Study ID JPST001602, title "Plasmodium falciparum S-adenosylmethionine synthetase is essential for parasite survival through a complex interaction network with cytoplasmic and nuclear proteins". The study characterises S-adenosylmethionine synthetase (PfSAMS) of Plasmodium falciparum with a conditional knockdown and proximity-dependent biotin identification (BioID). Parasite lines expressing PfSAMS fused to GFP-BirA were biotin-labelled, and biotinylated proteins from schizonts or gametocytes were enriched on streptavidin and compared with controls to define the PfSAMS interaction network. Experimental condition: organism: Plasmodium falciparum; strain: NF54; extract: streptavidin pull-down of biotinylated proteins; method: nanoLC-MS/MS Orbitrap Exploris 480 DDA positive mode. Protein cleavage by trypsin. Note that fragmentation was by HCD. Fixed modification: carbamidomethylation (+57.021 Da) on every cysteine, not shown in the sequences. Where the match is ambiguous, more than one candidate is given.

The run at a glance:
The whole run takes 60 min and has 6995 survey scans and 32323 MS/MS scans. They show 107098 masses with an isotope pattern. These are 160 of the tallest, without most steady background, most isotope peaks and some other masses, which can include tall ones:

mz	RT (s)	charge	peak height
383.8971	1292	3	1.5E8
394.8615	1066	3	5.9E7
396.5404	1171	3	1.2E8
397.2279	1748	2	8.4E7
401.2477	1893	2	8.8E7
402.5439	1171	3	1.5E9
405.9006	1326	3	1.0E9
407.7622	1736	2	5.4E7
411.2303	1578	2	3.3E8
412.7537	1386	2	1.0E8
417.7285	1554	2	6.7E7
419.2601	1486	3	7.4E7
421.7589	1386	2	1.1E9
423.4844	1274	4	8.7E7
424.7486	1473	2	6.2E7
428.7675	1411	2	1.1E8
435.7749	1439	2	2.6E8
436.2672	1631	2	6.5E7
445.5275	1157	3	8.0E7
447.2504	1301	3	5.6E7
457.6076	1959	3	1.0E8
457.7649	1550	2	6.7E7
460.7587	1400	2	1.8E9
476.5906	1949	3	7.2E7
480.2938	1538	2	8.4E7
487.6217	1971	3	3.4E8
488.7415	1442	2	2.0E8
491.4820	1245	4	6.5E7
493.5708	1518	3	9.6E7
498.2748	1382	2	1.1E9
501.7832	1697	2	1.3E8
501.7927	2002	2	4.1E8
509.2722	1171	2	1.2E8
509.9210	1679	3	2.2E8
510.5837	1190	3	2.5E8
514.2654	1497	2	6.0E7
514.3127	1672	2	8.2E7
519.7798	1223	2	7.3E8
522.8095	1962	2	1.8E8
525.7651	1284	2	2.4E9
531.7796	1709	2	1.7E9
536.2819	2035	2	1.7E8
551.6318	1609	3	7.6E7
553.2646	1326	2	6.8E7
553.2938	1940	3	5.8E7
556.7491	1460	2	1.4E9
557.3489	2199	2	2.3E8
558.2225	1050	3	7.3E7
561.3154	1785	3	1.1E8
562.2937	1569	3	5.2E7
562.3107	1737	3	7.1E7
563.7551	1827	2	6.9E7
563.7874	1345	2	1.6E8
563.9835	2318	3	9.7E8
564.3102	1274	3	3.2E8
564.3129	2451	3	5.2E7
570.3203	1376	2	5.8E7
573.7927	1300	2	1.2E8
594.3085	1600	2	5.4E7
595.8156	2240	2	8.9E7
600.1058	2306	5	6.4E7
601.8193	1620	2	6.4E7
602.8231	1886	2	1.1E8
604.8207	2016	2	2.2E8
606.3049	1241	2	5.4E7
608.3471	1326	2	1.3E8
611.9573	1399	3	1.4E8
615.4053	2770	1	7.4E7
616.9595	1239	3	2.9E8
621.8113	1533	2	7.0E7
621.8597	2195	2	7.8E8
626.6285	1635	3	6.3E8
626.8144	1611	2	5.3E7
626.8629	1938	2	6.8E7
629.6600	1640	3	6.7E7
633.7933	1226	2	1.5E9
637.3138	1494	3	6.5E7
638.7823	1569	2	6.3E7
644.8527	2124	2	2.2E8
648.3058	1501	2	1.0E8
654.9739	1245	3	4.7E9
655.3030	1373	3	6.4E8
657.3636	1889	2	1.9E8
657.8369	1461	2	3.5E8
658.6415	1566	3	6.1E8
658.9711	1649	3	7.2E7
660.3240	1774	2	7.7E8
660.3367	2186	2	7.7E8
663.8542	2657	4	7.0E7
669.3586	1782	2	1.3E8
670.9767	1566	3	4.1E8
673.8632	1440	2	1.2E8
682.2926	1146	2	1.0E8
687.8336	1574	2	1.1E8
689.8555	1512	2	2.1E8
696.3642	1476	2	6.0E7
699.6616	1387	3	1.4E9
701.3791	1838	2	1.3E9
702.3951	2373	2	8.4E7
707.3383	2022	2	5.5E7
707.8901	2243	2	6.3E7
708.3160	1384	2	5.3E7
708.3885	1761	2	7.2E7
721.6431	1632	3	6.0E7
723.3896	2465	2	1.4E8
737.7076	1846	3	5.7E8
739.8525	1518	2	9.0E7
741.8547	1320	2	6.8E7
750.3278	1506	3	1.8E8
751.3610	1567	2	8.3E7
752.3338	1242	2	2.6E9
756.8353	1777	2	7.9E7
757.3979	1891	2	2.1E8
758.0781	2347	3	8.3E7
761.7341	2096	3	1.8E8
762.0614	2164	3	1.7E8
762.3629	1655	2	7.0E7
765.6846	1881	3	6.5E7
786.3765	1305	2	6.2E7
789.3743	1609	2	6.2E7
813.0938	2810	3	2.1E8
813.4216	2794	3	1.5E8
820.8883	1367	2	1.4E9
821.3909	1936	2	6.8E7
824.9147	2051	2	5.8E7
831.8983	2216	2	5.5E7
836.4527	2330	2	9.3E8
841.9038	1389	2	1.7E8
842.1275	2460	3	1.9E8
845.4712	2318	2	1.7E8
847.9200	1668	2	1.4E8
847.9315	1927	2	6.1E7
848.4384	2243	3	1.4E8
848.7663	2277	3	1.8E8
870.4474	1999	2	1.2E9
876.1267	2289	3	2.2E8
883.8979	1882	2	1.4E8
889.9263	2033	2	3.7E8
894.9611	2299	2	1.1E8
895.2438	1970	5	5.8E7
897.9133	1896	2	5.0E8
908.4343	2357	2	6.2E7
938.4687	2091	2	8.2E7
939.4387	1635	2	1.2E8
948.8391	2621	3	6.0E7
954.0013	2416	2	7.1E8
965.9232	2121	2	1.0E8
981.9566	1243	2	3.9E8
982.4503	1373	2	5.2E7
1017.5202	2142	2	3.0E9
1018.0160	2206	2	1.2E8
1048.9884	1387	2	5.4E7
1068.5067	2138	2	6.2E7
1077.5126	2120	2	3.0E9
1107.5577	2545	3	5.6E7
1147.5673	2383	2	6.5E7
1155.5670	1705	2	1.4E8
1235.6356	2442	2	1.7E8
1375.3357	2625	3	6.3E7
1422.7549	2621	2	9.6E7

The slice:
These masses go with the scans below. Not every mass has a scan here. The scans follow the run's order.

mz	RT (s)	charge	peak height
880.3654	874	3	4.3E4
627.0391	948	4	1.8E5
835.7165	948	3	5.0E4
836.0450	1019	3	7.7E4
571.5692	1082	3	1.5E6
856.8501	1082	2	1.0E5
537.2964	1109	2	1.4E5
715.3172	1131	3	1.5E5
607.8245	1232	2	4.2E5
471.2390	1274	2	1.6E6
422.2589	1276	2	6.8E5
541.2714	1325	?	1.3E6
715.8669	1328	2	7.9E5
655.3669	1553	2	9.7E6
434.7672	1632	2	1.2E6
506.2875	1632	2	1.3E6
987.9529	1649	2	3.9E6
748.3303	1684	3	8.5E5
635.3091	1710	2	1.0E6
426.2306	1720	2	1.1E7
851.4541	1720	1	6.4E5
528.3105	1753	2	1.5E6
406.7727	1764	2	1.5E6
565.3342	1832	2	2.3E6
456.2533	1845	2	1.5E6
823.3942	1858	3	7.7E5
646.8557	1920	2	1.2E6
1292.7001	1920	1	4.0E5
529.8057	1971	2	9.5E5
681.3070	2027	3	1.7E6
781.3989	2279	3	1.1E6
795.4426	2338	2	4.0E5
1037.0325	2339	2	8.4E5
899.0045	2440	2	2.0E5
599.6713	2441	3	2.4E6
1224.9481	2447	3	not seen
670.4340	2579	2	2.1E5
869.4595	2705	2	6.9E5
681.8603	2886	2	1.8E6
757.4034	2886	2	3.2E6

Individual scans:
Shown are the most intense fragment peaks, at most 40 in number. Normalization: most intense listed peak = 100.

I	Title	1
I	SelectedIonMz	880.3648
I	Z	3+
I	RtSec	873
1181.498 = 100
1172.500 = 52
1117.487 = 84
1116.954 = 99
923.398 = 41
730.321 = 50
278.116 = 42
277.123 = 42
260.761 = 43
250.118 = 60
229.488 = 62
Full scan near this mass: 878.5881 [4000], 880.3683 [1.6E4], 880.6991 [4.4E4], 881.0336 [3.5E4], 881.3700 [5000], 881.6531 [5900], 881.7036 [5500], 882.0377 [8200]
ID: NYEEEEEEQQQNEREEQNER
Match probability: 0.60
Alternatives: something unlisted - 0.40
Ions assigned:
y11++ 730.321
y14++ 923.398
y17++ 1116.954
y18++ 1181.498
b2 278.116
y18-H2O++ 1172.500
a2 250.118

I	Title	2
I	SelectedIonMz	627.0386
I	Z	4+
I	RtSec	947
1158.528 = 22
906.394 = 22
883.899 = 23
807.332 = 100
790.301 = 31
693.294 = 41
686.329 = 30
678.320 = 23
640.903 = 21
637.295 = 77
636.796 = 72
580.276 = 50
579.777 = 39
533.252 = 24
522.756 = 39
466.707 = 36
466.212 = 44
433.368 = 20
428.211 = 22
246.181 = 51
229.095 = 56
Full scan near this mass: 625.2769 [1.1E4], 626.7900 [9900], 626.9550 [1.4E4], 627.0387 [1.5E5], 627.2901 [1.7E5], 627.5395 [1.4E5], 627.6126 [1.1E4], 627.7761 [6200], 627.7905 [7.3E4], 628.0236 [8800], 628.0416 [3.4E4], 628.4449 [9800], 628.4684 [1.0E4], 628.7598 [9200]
ID: NNIHHSNNINNVNNVNCGDDVK
Match probability: 0.99
Alternatives: none
Ions assigned:
y2 246.181
y5 533.252
y6 693.294
y7 807.332
y8 906.394
b2 229.095
b8++ 466.212
b9++ 522.756
b10 1158.528
b10++ 579.777
b11++ 636.796
b12++ 686.329
y7-NH3 790.301
b10++ isotope 580.276
b11++ isotope 637.295

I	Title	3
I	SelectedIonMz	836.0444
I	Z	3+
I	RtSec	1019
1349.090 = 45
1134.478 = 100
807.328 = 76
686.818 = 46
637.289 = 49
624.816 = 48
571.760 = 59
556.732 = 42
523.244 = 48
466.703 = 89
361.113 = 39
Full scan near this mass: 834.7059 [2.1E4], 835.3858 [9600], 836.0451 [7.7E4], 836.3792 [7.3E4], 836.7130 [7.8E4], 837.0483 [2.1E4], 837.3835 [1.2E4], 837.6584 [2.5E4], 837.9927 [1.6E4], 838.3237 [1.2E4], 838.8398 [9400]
ID: NN(+0.98)IHHSNNINNVNNVNCGDDVK
Match probability: 0.25
Alternatives: NNIHHSN(+0.98)NINNVNNVNCGDDVK - 0.10; NNIHHSNN(+0.98)INNVNNVNCGDDVK - 0.10; N(+0.98)NIHHSNNINNVNNVNCGDDVK - 0.10; something unlisted - 0.45
Positional isomers that this scan does not fully resolve.
Ions assigned for the leading candidate:
y7 807.328
y10 1134.478
b8++ 466.703
b9++ 523.244
b11++ 637.289
b12++ 686.818
b10-NH3++ 571.760

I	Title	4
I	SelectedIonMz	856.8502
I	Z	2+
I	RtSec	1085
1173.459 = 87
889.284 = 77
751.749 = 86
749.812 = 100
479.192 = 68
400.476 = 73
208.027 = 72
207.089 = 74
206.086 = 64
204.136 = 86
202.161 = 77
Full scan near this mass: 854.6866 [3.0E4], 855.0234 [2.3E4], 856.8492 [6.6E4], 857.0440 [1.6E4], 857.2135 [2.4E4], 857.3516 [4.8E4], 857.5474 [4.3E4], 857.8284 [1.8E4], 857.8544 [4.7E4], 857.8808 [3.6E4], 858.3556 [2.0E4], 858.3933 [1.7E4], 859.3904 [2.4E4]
ID: VDHSTCYLEECDGK
Match probability: 0.90
Alternatives: none
Ions assigned:
y2 204.136
y4 479.192
y9 1173.459
y12++ 749.812

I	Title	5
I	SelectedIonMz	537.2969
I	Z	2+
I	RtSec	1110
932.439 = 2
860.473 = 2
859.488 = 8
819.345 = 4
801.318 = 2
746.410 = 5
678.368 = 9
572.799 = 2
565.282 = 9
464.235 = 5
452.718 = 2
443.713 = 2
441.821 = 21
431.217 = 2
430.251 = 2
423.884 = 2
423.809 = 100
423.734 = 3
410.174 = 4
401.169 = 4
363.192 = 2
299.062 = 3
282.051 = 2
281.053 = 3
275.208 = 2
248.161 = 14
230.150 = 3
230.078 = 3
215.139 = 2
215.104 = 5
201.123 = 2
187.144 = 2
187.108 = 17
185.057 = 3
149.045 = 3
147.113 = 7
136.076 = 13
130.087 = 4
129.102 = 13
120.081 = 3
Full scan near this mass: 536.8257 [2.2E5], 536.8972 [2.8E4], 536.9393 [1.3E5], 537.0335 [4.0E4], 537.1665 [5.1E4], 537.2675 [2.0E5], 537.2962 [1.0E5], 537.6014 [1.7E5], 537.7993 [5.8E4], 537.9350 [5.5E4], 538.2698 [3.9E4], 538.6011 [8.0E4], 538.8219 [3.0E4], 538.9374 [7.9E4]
ID: DVIDENIKK
Match probability: 0.65
Alternatives: something unlisted - 0.35
Ions assigned:
y1 147.113
y2 275.208
y6 746.410
y7 859.488
y7++ 430.251
b2 215.104
b8++ 464.235
y1-H2O 129.102
y1-NH3 130.087
a2 187.108

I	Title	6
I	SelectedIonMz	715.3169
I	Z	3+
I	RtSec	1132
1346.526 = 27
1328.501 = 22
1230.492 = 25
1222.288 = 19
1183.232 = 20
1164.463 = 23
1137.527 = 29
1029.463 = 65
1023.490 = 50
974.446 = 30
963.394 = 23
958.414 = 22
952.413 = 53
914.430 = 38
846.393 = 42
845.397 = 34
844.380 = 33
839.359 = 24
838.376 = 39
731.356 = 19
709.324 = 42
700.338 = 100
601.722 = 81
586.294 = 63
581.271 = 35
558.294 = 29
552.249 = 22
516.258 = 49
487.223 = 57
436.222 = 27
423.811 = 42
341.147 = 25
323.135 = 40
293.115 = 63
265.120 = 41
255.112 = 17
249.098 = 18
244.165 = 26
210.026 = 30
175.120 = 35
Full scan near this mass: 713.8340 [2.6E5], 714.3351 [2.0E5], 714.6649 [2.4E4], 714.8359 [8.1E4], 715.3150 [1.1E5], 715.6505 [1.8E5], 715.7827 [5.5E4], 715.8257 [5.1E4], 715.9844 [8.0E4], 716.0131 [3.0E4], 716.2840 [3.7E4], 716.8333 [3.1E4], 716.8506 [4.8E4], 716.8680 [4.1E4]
ID: RTDNVNVDDYNEQNYER
Match probability: 0.99
Alternatives: none
Ions assigned:
y1 175.120
y4 581.271
y5 709.324
y6 838.376
y7 952.413
y9 1230.492
b4 487.223
b5 586.294
b6 700.338
b8 914.430
b9 1029.463
b14++ 839.359
y10-NH3 1328.501
internal YE-CO 265.120
internal YE 293.115

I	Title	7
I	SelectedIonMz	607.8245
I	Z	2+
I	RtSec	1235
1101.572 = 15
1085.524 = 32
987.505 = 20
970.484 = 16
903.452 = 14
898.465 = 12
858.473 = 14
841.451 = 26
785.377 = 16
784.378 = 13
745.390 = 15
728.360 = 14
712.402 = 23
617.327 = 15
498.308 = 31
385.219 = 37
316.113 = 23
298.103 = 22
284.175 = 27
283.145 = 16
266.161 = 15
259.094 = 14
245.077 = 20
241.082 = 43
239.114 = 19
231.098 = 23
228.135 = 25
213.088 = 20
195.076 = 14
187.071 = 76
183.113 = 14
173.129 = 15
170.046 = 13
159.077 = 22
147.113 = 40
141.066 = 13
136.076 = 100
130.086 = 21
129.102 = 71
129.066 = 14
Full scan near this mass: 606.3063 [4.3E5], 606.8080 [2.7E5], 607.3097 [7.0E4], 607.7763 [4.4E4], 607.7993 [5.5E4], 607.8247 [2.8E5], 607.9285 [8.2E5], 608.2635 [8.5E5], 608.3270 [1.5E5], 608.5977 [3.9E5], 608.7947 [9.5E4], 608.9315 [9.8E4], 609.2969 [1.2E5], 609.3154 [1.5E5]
ID: INELQNNLEK
Match probability: 0.99
Alternatives: none
Ions assigned:
y1 147.113
y5 617.327
y6 745.390
y7 858.473
y8 987.505
y9 1101.572
b2 228.135
y1-H2O 129.102
y1-NH3 130.086
y6-NH3 728.360
y7-NH3 841.451
y8-NH3 970.484
Looks chimeric with: EEGEEYDEEDVITHK (3+), giving b2 259.094, y2 284.175, b3 316.113, y3 385.219, y4 498.308, y6 712.402

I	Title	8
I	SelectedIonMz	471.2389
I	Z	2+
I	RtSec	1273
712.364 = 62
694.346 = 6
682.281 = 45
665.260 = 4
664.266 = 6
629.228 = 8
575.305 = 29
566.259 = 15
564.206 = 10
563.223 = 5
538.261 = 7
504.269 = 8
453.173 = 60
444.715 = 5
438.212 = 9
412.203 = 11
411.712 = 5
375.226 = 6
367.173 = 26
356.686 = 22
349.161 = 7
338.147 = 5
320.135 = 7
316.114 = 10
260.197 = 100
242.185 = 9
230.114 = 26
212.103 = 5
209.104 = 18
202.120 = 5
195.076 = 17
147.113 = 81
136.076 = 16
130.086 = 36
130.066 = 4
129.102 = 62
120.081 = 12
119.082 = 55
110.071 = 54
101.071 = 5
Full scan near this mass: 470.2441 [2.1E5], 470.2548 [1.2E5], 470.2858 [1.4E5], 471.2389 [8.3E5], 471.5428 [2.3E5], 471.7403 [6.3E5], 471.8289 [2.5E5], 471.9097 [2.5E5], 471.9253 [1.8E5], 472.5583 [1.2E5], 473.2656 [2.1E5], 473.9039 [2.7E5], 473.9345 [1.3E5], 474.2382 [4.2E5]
ID: TQHAEDIK
Match probability: 0.99
Alternatives: none
Ions assigned:
y1 147.113
y2 260.197
y3 375.226
y4 504.269
y5 575.305
y6 712.364
y6++ 356.686
b2 230.114
b3 367.173
b4 438.212
b6 682.281
y1-H2O 129.102
y1-NH3 130.086
y2-H2O 242.185
y6-H2O 694.346
y7-H2O++ 411.712
y7-NH3++ 412.203
b2-H2O 212.103
b3-H2O 349.161
b6-H2O 664.266
b6-NH3 665.260
a2 202.120
internal HA 209.104
internal AED 316.114
internal HAE-H2O 320.135
internal HAE 338.147
internal HAED 453.173
Q immonium 101.071
H immonium 110.071

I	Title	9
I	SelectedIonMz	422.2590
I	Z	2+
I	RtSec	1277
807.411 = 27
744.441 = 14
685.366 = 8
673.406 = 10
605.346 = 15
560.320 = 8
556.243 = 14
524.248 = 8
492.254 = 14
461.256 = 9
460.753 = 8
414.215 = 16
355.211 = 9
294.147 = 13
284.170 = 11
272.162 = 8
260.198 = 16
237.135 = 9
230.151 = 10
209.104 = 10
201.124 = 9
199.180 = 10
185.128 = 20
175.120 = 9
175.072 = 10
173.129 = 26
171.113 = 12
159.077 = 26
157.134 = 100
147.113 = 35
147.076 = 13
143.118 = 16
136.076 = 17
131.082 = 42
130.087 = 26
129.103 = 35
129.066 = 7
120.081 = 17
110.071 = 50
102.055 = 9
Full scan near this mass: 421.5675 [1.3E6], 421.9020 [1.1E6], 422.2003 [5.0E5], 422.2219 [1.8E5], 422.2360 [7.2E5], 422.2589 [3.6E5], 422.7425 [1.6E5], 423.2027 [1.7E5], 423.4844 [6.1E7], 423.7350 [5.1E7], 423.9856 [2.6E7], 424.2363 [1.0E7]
ID: VALYHLK
Match probability: 0.90
Alternatives: VAIYIHK - 0.10
Different peptides fit this precursor.
Ions assigned for the leading candidate:
y1 147.113
y2 260.198
y4 560.320
y5 673.406
y6 744.441
b2 171.113
y1-H2O 129.103
y1-NH3 130.087
a2 143.118
internal LYH 414.215
H immonium 110.071
Y immonium 136.076

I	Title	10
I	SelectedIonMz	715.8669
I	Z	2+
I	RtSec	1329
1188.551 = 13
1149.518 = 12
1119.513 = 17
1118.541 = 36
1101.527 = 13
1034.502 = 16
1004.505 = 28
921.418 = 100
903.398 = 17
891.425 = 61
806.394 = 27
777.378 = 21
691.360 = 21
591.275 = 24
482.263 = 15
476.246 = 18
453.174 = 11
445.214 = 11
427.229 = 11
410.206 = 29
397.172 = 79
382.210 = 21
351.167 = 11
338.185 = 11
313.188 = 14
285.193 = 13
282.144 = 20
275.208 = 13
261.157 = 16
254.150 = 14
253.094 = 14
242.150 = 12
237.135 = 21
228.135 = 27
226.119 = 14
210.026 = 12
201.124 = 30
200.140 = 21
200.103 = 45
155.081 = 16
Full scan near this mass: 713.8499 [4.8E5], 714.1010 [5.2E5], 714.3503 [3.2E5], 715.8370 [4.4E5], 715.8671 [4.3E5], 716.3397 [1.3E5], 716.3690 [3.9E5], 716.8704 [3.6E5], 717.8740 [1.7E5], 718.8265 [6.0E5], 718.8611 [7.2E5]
ID: AGALNINSVDNTNK
Match probability: 0.99
Alternatives: none
Ions assigned:
y2 261.157
y4 476.246
y5 591.275
y7 777.378
y8 891.425
y9 1004.505
y10 1118.541
b3 200.103
b4 313.188
b5 427.229
y10-NH3 1101.527
b5-NH3 410.206
a4 285.193
internal GAL 242.150

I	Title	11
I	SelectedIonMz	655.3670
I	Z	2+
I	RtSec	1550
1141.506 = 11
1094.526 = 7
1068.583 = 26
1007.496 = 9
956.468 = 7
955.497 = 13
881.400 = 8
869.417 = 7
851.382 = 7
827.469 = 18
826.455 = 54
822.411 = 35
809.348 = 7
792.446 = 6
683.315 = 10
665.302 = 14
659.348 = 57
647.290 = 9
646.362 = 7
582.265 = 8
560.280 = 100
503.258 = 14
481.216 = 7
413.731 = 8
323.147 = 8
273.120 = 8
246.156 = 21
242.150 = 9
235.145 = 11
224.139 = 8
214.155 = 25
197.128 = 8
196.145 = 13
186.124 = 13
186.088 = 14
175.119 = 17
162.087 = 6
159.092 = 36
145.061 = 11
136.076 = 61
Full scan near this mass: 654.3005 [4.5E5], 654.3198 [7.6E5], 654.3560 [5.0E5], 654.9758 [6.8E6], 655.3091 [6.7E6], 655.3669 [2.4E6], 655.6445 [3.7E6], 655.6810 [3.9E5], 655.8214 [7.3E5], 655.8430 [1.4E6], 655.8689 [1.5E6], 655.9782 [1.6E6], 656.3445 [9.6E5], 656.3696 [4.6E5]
ID: QILEPNNVNLR
Match probability: 0.90
Alternatives: none
Ions assigned:
y1 175.119
y7 826.455
y7++ 413.731
y8 955.497
y9 1068.583
b2 242.150
b2-H2O 224.139
a2 214.155
precursor-H2O++ 646.362
Looks chimeric with: NAHSATTWSGQYVGGAEAR (3+), giving b2 186.088, y2 246.156, b3 323.147, b5 481.216, y5 503.258, y6 560.280, b6 582.265, y7 659.348, b7 683.315, y8 822.411, y10 1007.496, y11 1094.526, b11 1141.506

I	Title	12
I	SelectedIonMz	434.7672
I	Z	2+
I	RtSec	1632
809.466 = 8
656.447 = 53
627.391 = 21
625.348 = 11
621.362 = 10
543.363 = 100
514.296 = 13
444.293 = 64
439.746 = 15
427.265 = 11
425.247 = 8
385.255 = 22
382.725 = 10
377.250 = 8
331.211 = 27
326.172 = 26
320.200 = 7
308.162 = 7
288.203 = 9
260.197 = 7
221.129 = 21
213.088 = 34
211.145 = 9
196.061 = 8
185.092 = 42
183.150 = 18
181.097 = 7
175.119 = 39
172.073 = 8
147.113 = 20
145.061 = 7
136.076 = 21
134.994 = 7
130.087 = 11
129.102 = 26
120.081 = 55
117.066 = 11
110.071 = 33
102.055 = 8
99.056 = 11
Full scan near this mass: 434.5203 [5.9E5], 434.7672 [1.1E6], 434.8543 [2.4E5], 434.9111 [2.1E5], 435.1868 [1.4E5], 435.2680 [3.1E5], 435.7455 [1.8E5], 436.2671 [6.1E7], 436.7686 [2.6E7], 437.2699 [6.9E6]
ID: DPIVIGVR
Match probability: 0.99
Alternatives: none
Ions assigned:
y1 175.119
y3 331.211
y4 444.293
y5 543.363
y6 656.447
y7++ 377.250
b2 213.088
b3 326.172
b4 425.247
y4-NH3 427.265
b3-H2O 308.162
a2 185.092
internal PI-CO 183.150
internal PI 211.145

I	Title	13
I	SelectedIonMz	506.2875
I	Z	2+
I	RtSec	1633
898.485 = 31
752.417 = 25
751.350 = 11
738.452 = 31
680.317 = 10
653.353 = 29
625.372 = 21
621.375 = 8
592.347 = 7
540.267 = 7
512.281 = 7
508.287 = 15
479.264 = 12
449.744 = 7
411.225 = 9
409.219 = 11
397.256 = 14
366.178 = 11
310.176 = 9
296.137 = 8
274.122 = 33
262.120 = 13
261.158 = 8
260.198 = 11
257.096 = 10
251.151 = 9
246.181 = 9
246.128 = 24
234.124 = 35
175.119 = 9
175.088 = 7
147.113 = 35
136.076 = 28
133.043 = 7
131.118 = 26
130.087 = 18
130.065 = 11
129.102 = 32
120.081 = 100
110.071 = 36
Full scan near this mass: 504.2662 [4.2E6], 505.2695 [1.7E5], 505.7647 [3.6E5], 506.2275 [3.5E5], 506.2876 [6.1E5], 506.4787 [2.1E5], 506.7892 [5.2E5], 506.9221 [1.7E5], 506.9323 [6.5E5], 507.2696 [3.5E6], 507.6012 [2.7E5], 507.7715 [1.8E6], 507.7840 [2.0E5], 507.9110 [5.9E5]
ID: ICILDHLK
Match probability: 0.99
Alternatives: none
Ions assigned:
y1 147.113
y2 260.198
y3 397.256
y4 512.281
y5 625.372
y6 738.452
y7 898.485
y7++ 449.744
b2 274.122
y1-H2O 129.102
y1-NH3 130.087
a2 246.128
internal LDH 366.178
internal ILDH 479.264
H immonium 110.071
C(cam) immonium 133.043
Looks chimeric with: NFVLETYK (2+), giving b2 262.120, y2 310.176, y3 411.225, y4 540.267, y5 653.353, y6 752.417

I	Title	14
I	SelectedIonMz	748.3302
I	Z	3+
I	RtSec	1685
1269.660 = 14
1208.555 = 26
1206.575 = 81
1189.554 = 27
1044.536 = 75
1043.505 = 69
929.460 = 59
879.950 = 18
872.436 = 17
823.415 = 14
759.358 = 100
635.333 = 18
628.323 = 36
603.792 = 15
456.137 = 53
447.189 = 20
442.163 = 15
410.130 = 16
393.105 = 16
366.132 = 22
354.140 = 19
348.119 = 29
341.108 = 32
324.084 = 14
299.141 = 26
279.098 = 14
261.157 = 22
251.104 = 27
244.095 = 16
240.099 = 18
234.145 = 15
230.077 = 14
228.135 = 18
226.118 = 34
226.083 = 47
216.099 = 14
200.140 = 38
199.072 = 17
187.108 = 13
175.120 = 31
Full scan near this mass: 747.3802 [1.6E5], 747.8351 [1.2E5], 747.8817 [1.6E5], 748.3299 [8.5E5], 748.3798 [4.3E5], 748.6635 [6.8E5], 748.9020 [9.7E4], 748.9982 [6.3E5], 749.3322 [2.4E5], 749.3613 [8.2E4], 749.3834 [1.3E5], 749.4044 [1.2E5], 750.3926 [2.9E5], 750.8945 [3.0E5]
ID: ENDDVDYSVYNGIMTNTHR
Match probability: 0.90
Alternatives: none
Ions assigned:
y1 175.120
y5 628.323
y6 759.358
y7 872.436
y8 929.460
y9 1043.505
y10 1206.575
y10++ 603.792
b2 244.095
y10-NH3 1189.554
b2-H2O 226.083
b3-H2O 341.108
b4-H2O 456.137
a2 216.099
internal SV 187.108
internal ND 230.077
internal YS 251.104
internal DY 279.098
internal DYS-H2O 348.119
internal DYS 366.132

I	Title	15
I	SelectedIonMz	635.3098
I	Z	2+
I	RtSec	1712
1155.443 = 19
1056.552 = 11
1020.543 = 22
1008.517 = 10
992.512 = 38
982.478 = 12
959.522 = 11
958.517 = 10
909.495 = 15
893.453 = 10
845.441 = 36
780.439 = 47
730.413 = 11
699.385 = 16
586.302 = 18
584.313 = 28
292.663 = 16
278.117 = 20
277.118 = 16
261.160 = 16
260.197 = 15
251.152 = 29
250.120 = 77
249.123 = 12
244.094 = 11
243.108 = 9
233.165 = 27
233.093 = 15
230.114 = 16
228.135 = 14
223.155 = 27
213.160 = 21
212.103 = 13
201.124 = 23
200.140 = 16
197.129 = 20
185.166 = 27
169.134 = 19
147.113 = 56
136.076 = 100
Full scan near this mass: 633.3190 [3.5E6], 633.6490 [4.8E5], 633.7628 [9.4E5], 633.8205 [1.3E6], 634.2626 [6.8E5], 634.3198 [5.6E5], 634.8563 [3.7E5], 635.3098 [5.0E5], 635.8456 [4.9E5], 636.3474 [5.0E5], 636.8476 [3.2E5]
ID: NYFDENNLIK
Match probability: 0.99
Alternatives: none
Ions assigned:
y1 147.113
y2 260.197
y6 730.413
y7 845.441
y8 992.512
b2 278.117
a2 250.120
Y immonium 136.076

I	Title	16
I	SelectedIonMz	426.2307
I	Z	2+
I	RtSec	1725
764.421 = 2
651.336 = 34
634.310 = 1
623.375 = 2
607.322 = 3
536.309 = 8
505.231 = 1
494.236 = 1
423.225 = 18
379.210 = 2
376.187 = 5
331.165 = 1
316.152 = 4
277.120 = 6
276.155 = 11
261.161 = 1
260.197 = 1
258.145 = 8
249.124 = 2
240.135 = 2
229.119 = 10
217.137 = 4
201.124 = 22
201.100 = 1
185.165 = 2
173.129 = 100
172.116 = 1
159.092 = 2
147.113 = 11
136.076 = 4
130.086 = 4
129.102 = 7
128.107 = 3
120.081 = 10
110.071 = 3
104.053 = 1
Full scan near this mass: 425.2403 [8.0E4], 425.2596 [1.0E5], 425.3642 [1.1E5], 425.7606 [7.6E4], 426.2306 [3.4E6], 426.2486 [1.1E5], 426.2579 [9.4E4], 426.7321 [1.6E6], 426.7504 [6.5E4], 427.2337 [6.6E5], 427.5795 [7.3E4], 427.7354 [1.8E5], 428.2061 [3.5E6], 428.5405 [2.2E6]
ID: SLDIFEK
Match probability: 0.99
Alternatives: none
Ions assigned:
y1 147.113
y2 276.155
y3 423.225
y4 536.309
y5 651.336
y6 764.421
b2 201.124
b3 316.152
y1-H2O 129.102
y1-NH3 130.086
y2-H2O 258.145
y5-NH3 634.310
a2 173.129
internal LD 229.119
internal FE-CO 249.124
internal IF 261.161
internal FE 277.120
internal DIF 376.187
internal DIFE 505.231
F immonium 120.081

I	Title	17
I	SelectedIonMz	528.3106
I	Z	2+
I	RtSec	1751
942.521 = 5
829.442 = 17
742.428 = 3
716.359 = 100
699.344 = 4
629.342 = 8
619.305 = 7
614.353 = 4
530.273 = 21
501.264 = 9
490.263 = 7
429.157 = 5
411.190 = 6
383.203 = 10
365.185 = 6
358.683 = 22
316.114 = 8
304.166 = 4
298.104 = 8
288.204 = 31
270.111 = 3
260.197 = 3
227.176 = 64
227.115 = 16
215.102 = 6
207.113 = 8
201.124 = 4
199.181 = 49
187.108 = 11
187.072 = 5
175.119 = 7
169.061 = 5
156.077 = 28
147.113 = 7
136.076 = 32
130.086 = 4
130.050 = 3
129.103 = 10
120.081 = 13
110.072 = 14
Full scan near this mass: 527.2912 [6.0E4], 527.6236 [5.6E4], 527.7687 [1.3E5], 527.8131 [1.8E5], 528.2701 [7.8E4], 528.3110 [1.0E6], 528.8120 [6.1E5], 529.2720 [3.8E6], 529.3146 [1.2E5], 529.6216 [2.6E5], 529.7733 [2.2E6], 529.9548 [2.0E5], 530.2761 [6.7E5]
ID: ILIPESDLR
Match probability: 0.99
Alternatives: none
Ions assigned:
y1 175.119
y2 288.204
y4 490.263
y5 619.305
y6 716.359
y6++ 358.683
y7 829.442
y8 942.521
b2 227.176
a2 199.181

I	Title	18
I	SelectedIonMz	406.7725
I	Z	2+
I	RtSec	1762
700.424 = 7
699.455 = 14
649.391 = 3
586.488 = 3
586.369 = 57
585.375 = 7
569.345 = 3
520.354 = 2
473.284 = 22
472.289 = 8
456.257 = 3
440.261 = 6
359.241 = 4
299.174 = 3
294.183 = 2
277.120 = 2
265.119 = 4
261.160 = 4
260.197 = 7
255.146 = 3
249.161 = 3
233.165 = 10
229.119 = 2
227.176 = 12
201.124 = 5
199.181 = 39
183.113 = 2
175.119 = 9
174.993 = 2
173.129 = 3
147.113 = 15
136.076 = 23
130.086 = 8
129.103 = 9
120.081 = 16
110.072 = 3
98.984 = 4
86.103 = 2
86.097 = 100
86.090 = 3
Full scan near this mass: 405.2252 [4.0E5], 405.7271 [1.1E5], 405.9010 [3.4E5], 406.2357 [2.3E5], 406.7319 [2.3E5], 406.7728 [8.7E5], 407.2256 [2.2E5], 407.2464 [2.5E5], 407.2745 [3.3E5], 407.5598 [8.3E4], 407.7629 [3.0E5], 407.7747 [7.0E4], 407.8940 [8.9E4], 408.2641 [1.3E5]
ID: LLLNAIR
Match probability: 0.90
Alternatives: none
Ions assigned:
y1 175.119
y3 359.241
y4 473.284
y5 586.369
y6 699.455
b2 227.176
y4-NH3 456.257
y5-NH3 569.345
a2 199.181
internal LNA 299.174
L/I immonium 86.097

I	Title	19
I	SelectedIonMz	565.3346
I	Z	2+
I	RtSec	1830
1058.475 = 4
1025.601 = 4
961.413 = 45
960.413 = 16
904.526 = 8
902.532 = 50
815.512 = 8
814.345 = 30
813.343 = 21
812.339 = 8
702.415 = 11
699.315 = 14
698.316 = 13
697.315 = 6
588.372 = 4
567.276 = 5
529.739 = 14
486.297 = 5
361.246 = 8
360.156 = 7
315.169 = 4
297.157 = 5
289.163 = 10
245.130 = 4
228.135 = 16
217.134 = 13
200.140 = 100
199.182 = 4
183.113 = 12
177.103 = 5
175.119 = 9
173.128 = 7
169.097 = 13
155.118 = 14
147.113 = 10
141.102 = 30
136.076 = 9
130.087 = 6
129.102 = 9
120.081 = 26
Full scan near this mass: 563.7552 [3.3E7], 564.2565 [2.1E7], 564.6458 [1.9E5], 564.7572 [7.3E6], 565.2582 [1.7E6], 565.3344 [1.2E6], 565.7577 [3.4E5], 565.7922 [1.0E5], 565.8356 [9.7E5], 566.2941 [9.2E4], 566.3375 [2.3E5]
ID: NISINNLTLK
Match probability: 0.99
Alternatives: none
Ions assigned:
y1 147.113
y3 361.246
y5 588.372
y6 702.415
y8 902.532
b2 228.135
b3 315.169
y1-H2O 129.102
y1-NH3 130.087
b3-H2O 297.157
a2 200.140

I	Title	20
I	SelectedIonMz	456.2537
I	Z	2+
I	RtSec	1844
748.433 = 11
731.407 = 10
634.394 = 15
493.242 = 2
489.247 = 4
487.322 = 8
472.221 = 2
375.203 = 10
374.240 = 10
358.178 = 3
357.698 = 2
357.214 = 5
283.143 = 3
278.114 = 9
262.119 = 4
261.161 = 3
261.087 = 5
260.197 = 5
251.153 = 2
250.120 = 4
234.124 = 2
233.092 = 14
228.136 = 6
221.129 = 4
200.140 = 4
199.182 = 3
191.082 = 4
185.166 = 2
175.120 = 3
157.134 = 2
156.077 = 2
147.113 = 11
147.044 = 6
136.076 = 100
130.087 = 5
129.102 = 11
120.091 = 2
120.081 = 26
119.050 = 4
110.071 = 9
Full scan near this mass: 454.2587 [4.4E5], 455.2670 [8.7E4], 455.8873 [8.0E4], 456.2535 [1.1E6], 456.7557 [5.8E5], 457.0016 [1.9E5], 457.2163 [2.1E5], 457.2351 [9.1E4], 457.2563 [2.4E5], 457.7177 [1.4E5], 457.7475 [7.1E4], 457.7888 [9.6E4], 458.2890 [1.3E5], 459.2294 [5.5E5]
ID: YNFLNIK
Match probability: 0.80
Alternatives: YNFLNLK - 0.20
Mass alone cannot separate the I and L versions.
Ions assigned for the leading candidate:
y1 147.113
y2 260.197
y3 374.240
y4 487.322
y5 634.394
y6 748.433
b2 278.114
y1-H2O 129.102
y1-NH3 130.087
y3-NH3 357.214
y6-NH3 731.407
b2-NH3 261.087
a2 250.120
internal LN-CO 200.140
internal LN 228.136
internal NF-CO 234.124
internal FL 261.161
internal NF 262.119
internal NFL 375.203
internal NFLN 489.247
F immonium 120.081
Y immonium 136.076

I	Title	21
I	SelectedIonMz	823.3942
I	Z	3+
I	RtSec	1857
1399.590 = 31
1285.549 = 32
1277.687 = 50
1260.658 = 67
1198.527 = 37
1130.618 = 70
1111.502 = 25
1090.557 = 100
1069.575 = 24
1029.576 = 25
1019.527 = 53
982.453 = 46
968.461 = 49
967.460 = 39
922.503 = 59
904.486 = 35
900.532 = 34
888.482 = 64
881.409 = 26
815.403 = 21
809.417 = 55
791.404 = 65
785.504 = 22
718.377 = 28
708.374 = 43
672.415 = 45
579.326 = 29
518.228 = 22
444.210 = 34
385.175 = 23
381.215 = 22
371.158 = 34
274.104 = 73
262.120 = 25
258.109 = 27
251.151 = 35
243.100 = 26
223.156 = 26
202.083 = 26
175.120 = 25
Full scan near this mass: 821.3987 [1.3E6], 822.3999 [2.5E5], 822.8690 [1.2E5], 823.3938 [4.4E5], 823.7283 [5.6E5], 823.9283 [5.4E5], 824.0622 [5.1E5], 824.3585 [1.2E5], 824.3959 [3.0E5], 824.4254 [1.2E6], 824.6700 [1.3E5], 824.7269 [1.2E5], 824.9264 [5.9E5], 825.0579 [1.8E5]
ID: HITNLETIFNSSETNQEEAYK
Match probability: 0.99
Alternatives: none
Ions assigned:
y3 381.215
y7 881.409
y8 982.453
y9 1111.502
y10 1198.527
y11 1285.549
y12 1399.590
b2 251.151
b5 579.326
b6 708.374
b7 809.417
b8 922.503
b9 1069.575
b7-H2O 791.404
b8-H2O 904.486
a2 223.156

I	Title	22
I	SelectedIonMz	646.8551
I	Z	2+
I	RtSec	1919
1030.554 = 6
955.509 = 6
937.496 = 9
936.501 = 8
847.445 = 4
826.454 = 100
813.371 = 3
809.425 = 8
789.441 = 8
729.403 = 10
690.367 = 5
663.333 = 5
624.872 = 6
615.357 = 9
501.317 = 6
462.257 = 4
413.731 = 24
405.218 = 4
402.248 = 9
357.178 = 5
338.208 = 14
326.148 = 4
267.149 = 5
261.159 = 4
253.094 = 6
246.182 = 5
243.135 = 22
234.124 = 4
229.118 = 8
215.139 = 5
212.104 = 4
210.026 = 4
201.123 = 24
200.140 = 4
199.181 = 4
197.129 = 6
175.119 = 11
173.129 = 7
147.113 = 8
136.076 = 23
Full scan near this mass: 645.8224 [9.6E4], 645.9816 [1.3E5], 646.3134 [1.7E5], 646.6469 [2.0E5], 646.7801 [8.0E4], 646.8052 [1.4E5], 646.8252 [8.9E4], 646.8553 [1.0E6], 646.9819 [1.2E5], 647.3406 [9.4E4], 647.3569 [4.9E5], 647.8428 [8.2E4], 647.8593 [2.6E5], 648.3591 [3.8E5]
Compared with scan 11, the neutral mass is about 17.02 Da lighter. Shared peaks include that scan's y1, y7 and y7++.
ID: (-17.03)-QILEPNNVNLR
Match probability: 0.99
Alternatives: none
Ions assigned:
y1 175.119
y3 402.248
y4 501.317
y5 615.357
y6 729.403
y7 826.454
y7++ 413.731
b3 338.208
y7-NH3 809.425
y7-NH3++ 405.218
y8-H2O 937.496
a2 197.129
internal PN 212.104
internal LE-CO 215.139
internal LE 243.135
internal PNN 326.148

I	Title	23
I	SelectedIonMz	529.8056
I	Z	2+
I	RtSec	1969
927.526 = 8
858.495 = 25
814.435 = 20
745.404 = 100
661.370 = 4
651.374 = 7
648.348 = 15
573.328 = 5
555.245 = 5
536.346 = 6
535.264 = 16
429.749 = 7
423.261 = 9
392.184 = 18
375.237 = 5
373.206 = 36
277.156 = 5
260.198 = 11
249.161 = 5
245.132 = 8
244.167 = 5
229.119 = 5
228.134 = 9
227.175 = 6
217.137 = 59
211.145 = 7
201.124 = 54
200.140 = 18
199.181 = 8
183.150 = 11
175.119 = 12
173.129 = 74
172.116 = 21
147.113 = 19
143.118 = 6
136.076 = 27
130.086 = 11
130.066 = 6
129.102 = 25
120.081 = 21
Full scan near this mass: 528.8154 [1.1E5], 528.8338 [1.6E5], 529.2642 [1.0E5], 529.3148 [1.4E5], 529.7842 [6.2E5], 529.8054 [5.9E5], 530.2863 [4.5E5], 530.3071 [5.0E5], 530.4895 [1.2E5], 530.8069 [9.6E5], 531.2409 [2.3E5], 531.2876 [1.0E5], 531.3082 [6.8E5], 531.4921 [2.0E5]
ID: SILPLCSIR
Match probability: 0.99
Alternatives: none
Ions assigned:
y1 175.119
y3 375.237
y4 535.264
y5 648.348
y6 745.404
y6++ 373.206
y7 858.495
y7++ 429.749
b2 201.124
a2 173.129
internal LP-CO 183.150
internal IL-CO 199.181
internal LP 211.145
internal IL 227.175

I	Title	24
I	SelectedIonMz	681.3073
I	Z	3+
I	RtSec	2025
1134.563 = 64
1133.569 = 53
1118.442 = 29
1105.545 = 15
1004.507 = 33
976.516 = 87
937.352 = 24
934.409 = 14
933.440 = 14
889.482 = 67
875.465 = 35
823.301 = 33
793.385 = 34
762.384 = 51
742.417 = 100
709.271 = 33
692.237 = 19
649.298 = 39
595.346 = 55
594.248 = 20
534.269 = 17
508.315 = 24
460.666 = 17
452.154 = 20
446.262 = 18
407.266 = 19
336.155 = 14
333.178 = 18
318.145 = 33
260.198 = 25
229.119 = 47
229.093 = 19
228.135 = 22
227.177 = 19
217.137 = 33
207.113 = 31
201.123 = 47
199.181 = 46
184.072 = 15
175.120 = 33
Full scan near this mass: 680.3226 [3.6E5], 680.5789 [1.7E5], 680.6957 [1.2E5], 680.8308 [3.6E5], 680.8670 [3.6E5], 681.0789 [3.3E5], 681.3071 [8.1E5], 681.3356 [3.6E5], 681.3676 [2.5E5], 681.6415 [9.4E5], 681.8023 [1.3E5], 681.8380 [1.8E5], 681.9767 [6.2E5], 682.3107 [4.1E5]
ID: NNHNNDNNESFFSTFIK
Match probability: 0.99
Alternatives: none
Ions assigned:
y2 260.198
y3 407.266
y4 508.315
y5 595.346
y6 742.417
y7 889.482
y8 976.516
y9 1105.545
b2 229.093
b6 709.271
b7 823.301
b8 937.352
b6-NH3 692.237
b8-NH3++ 460.666
internal FST-H2O 318.145
internal FST 336.155

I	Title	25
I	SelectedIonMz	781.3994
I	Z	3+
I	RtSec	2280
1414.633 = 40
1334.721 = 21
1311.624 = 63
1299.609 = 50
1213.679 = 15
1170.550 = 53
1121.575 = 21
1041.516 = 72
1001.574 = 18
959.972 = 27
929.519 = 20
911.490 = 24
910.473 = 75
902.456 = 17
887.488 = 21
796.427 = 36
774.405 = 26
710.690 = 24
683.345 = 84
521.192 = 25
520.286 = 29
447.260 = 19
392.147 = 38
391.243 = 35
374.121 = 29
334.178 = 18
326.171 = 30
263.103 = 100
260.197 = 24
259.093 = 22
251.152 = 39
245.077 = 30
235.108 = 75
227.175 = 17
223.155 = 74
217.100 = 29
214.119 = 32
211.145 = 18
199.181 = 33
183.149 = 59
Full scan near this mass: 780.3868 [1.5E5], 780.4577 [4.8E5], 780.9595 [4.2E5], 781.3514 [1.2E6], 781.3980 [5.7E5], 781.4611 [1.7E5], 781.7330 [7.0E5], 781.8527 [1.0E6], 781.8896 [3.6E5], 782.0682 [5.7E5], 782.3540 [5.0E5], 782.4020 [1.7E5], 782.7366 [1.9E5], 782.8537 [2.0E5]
ID: VNPIDFENAEGNLHLANSLFK
Match probability: 0.90
Alternatives: none
Ions assigned:
y8 929.519
y11 1213.679
y16++ 902.456
y17++ 959.972
b2 214.119
Looks chimeric with: FDEEMNIYEMLK (2+), giving y2 260.197, b2 263.103, b3 392.147, b4 521.192, y5 683.345, y6 796.427, y7 910.473, y8 1041.516, y9 1170.550, y10 1299.609, y11 1414.633

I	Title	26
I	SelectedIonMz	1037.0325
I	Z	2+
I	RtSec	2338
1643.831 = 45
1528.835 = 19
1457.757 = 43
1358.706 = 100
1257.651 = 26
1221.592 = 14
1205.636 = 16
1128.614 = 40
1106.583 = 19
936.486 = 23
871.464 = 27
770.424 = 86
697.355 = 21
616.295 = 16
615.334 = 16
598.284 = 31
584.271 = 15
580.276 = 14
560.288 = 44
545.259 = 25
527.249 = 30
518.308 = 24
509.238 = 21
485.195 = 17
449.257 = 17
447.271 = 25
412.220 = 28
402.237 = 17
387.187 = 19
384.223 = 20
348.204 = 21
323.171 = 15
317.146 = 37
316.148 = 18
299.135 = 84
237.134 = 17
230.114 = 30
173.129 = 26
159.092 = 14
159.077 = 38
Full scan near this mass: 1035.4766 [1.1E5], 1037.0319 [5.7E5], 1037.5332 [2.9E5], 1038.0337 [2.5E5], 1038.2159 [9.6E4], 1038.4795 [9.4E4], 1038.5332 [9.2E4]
ID: TGASIDAVTESGLTPLHVASF
Match probability: 0.99
Alternatives: none
Ions assigned:
y5 560.288
y7 770.424
y8 871.464
y11 1128.614
y12 1257.651
y13 1358.706
y14 1457.757
y16 1643.831
b2 159.077
b3 230.114
b4 317.146
b6 545.259
b7 616.295
b4-H2O 299.135
b5-H2O 412.220
b6-H2O 527.249
b7-H2O 598.284
b8-H2O 697.355
internal HV 237.134
internal PLH 348.204
internal ASID 387.187
internal PLHV 447.271
internal PLHVA 518.308

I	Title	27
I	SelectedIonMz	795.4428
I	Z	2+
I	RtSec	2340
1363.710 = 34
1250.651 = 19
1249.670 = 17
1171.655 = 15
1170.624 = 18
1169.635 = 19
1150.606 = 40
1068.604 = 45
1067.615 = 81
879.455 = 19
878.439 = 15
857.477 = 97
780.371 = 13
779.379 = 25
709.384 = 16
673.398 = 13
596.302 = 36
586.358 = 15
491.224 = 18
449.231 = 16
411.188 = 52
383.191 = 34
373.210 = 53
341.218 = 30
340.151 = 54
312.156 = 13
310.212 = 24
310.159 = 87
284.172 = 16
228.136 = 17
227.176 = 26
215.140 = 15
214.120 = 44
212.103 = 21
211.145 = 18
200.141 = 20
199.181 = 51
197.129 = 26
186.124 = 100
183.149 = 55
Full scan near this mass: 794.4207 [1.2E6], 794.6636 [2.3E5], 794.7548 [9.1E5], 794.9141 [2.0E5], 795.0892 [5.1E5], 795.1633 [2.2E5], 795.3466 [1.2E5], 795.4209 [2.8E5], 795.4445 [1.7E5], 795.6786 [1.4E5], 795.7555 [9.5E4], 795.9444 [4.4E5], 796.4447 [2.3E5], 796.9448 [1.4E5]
ID: IINVK(+226.08)SIFSNTK
Match probability: 0.90
Alternatives: none
Ions assigned:
y4 449.231
y5 596.302
y6 709.384
y8 1150.606
y9 1249.670
y10 1363.710
b2 227.176
b3 341.218
y7-NH3 779.379
a2 199.181

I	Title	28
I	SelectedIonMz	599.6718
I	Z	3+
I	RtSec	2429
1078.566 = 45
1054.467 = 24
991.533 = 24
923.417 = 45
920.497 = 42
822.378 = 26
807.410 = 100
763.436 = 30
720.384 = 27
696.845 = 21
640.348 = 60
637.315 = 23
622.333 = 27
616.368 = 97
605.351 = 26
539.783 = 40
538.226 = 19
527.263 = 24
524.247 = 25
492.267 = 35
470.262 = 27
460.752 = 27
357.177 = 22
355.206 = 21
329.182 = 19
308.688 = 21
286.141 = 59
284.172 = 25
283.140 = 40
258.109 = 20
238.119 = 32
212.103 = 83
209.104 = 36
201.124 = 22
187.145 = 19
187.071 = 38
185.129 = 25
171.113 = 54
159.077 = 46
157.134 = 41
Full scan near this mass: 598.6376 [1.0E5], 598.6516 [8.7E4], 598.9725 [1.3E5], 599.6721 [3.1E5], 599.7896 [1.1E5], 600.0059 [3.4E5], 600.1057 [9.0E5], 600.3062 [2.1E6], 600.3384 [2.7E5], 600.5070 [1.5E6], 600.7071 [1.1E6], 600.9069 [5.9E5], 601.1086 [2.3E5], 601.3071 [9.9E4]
ID: EFLHLPPSIFPATLSK
Match probability: 0.90
Alternatives: none
Ions assigned:
y6 616.368
y6++ 308.688
y7 763.436
b4 527.263
b5 640.348
b5-H2O 622.333
Looks chimeric with: VADALTNAVAHVDDMPNALSALSDLHAHK (5+), giving b2 171.113, y2 284.172, b3 286.141, b4 357.177, b5 470.262, y4 492.267, y5 605.351, y6 720.384, y7 807.410, y8 920.497, y9 991.533, y10 1078.566

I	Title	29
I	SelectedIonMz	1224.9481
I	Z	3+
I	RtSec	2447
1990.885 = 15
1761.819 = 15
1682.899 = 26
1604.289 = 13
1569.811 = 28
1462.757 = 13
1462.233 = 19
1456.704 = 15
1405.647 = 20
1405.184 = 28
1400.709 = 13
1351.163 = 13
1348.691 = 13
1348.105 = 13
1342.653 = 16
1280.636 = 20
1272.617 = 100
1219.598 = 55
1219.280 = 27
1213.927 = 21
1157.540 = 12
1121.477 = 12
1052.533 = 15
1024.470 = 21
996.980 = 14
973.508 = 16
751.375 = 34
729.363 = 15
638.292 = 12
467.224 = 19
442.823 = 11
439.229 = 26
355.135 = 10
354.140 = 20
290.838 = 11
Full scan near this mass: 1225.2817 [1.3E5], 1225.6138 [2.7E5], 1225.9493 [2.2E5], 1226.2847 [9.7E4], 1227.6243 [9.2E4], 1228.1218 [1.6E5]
ID: (-17.03)-QQNLGNIINHLNNIITQCSNKPSDESQNIINR
Match probability: 0.90
Alternatives: none
Ions assigned:
y8 973.508
y11 1272.617
y12 1400.709
y15 1761.819
y24++ 1405.184
b3 354.140
b4 467.224
b6 638.292
b7 751.375
b14 1569.811
b15 1682.899
a4 439.229
precursor-NH3+++ 1219.280

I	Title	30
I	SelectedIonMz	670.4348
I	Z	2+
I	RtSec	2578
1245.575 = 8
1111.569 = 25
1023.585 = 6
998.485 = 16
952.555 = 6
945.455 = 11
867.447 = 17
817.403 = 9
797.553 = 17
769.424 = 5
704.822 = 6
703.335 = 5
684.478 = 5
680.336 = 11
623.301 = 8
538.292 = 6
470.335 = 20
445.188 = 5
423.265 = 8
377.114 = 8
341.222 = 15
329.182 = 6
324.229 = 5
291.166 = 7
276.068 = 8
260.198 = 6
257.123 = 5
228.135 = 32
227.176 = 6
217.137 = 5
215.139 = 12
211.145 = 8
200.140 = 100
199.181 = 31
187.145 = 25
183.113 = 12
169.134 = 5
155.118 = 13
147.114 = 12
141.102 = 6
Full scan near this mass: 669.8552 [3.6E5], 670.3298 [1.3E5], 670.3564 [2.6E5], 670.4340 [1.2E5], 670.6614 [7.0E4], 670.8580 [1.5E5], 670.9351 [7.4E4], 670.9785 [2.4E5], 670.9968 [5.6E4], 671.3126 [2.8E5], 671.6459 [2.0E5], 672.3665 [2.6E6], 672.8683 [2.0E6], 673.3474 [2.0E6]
ID: TLNTILTIPLIK
Match probability: 0.99
Alternatives: none
Ions assigned:
y1 147.114
y2 260.198
y4 470.335
y7 797.553
b2 215.139
b3 329.182
a2 187.145
Looks chimeric with: IICDTYGGWGAHGGGAFSGK (3+), giving b2 227.176, y3 291.166, y8 680.336, y9 817.403, y11 945.455, y14 1245.575

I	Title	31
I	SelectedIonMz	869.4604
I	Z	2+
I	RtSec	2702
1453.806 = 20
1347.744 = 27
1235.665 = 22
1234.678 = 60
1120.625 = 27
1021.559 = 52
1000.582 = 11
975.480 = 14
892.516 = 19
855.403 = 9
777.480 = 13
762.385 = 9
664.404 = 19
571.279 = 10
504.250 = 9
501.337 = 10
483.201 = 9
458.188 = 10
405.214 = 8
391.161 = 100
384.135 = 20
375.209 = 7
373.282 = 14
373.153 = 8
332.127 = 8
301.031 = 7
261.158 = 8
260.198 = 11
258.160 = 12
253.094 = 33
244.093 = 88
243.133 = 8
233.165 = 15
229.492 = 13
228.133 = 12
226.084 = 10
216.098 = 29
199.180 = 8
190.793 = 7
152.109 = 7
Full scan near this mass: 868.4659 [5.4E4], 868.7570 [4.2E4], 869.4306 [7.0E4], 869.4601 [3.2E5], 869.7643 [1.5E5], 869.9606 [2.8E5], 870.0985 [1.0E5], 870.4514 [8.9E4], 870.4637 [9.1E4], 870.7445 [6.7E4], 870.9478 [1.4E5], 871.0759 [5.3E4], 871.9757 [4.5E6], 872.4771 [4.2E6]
ID: NEFLNVEDIYQLIK
Match probability: 0.99
Alternatives: none
Ions assigned:
y2 260.198
y3 373.282
y4 501.337
y5 664.404
y6 777.480
y7 892.516
y8 1021.559
y9 1120.625
y10 1234.678
y11 1347.744
b2 244.093
b3 391.161
b4 504.250
b2-H2O 226.084
b3-H2O 373.153
a2 216.098
internal LN 228.133
internal FL-CO 233.165
internal FL 261.158
internal IYQ 405.214
internal NVED 458.188

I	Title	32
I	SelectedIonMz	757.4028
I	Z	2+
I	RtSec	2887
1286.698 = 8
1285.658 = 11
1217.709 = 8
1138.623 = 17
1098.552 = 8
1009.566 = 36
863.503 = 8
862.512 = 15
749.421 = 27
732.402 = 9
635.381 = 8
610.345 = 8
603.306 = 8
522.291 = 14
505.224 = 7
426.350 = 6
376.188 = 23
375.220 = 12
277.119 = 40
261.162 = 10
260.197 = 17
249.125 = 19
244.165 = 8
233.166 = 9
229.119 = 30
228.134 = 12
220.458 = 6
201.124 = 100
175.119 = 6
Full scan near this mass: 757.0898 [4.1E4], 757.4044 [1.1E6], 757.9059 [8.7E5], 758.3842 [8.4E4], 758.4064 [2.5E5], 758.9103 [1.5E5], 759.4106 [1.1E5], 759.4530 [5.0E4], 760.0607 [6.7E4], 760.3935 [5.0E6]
ID: DIFEFLNLFDLK
Match probability: 0.99
Alternatives: none
Ions assigned:
y2 260.197
y3 375.220
y4 522.291
y5 635.381
y6 749.421
y7 862.512
y8 1009.566
y9 1138.623
y10 1285.658
b2 229.119
b3 376.188
b4 505.224
y6-NH3 732.402
a2 201.124
internal LN 228.134
internal IF-CO 233.166
internal FE-CO 249.125
internal IF 261.162
internal FE 277.119

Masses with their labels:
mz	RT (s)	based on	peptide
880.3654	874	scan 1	NYEEEEEEQQQNEREEQNER (uncertain)
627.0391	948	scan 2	NNIHHSNNINNVNNVNCGDDVK
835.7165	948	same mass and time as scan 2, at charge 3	NNIHHSNNINNVNNVNCGDDVK
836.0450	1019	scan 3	NN(+0.98)IHHSNNINNVNNVNCGDDVK (only a guess)
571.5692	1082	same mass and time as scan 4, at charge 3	VDHSTCYLEECDGK
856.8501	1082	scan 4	VDHSTCYLEECDGK
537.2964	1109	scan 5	DVIDENIKK (uncertain)
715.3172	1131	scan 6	RTDNVNVDDYNEQNYER
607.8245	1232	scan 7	INELQNNLEK
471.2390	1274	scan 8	TQHAEDIK
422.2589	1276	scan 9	VALYHLK
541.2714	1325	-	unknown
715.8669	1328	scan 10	AGALNINSVDNTNK
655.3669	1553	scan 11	QILEPNNVNLR
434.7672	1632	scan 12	DPIVIGVR
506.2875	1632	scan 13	ICILDHLK
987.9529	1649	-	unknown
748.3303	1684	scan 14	ENDDVDYSVYNGIMTNTHR
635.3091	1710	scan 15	NYFDENNLIK
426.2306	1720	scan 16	SLDIFEK
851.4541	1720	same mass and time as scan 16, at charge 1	SLDIFEK
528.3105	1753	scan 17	ILIPESDLR
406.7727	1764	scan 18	LLLNAIR
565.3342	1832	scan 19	NISINNLTLK
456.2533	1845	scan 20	YNFLNIK (I or L uncertain)
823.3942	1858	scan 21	HITNLETIFNSSETNQEEAYK
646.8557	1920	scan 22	(-17.03)-QILEPNNVNLR
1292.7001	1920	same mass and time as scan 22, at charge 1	(-17.03)-QILEPNNVNLR
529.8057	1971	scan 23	SILPLCSIR
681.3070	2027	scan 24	NNHNNDNNESFFSTFIK
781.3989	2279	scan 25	VNPIDFENAEGNLHLANSLFK
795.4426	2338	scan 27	IINVK(+226.08)SIFSNTK
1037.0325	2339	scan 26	TGASIDAVTESGLTPLHVASF
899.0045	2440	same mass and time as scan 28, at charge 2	EFLHLPPSIFPATLSK
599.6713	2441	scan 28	EFLHLPPSIFPATLSK
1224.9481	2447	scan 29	(-17.03)-QQNLGNIINHLNNIITQCSNKPSDESQNIINR
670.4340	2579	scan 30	TLNTILTIPLIK
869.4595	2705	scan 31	NEFLNVEDIYQLIK
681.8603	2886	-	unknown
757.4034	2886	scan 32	DIFEFLNLFDLK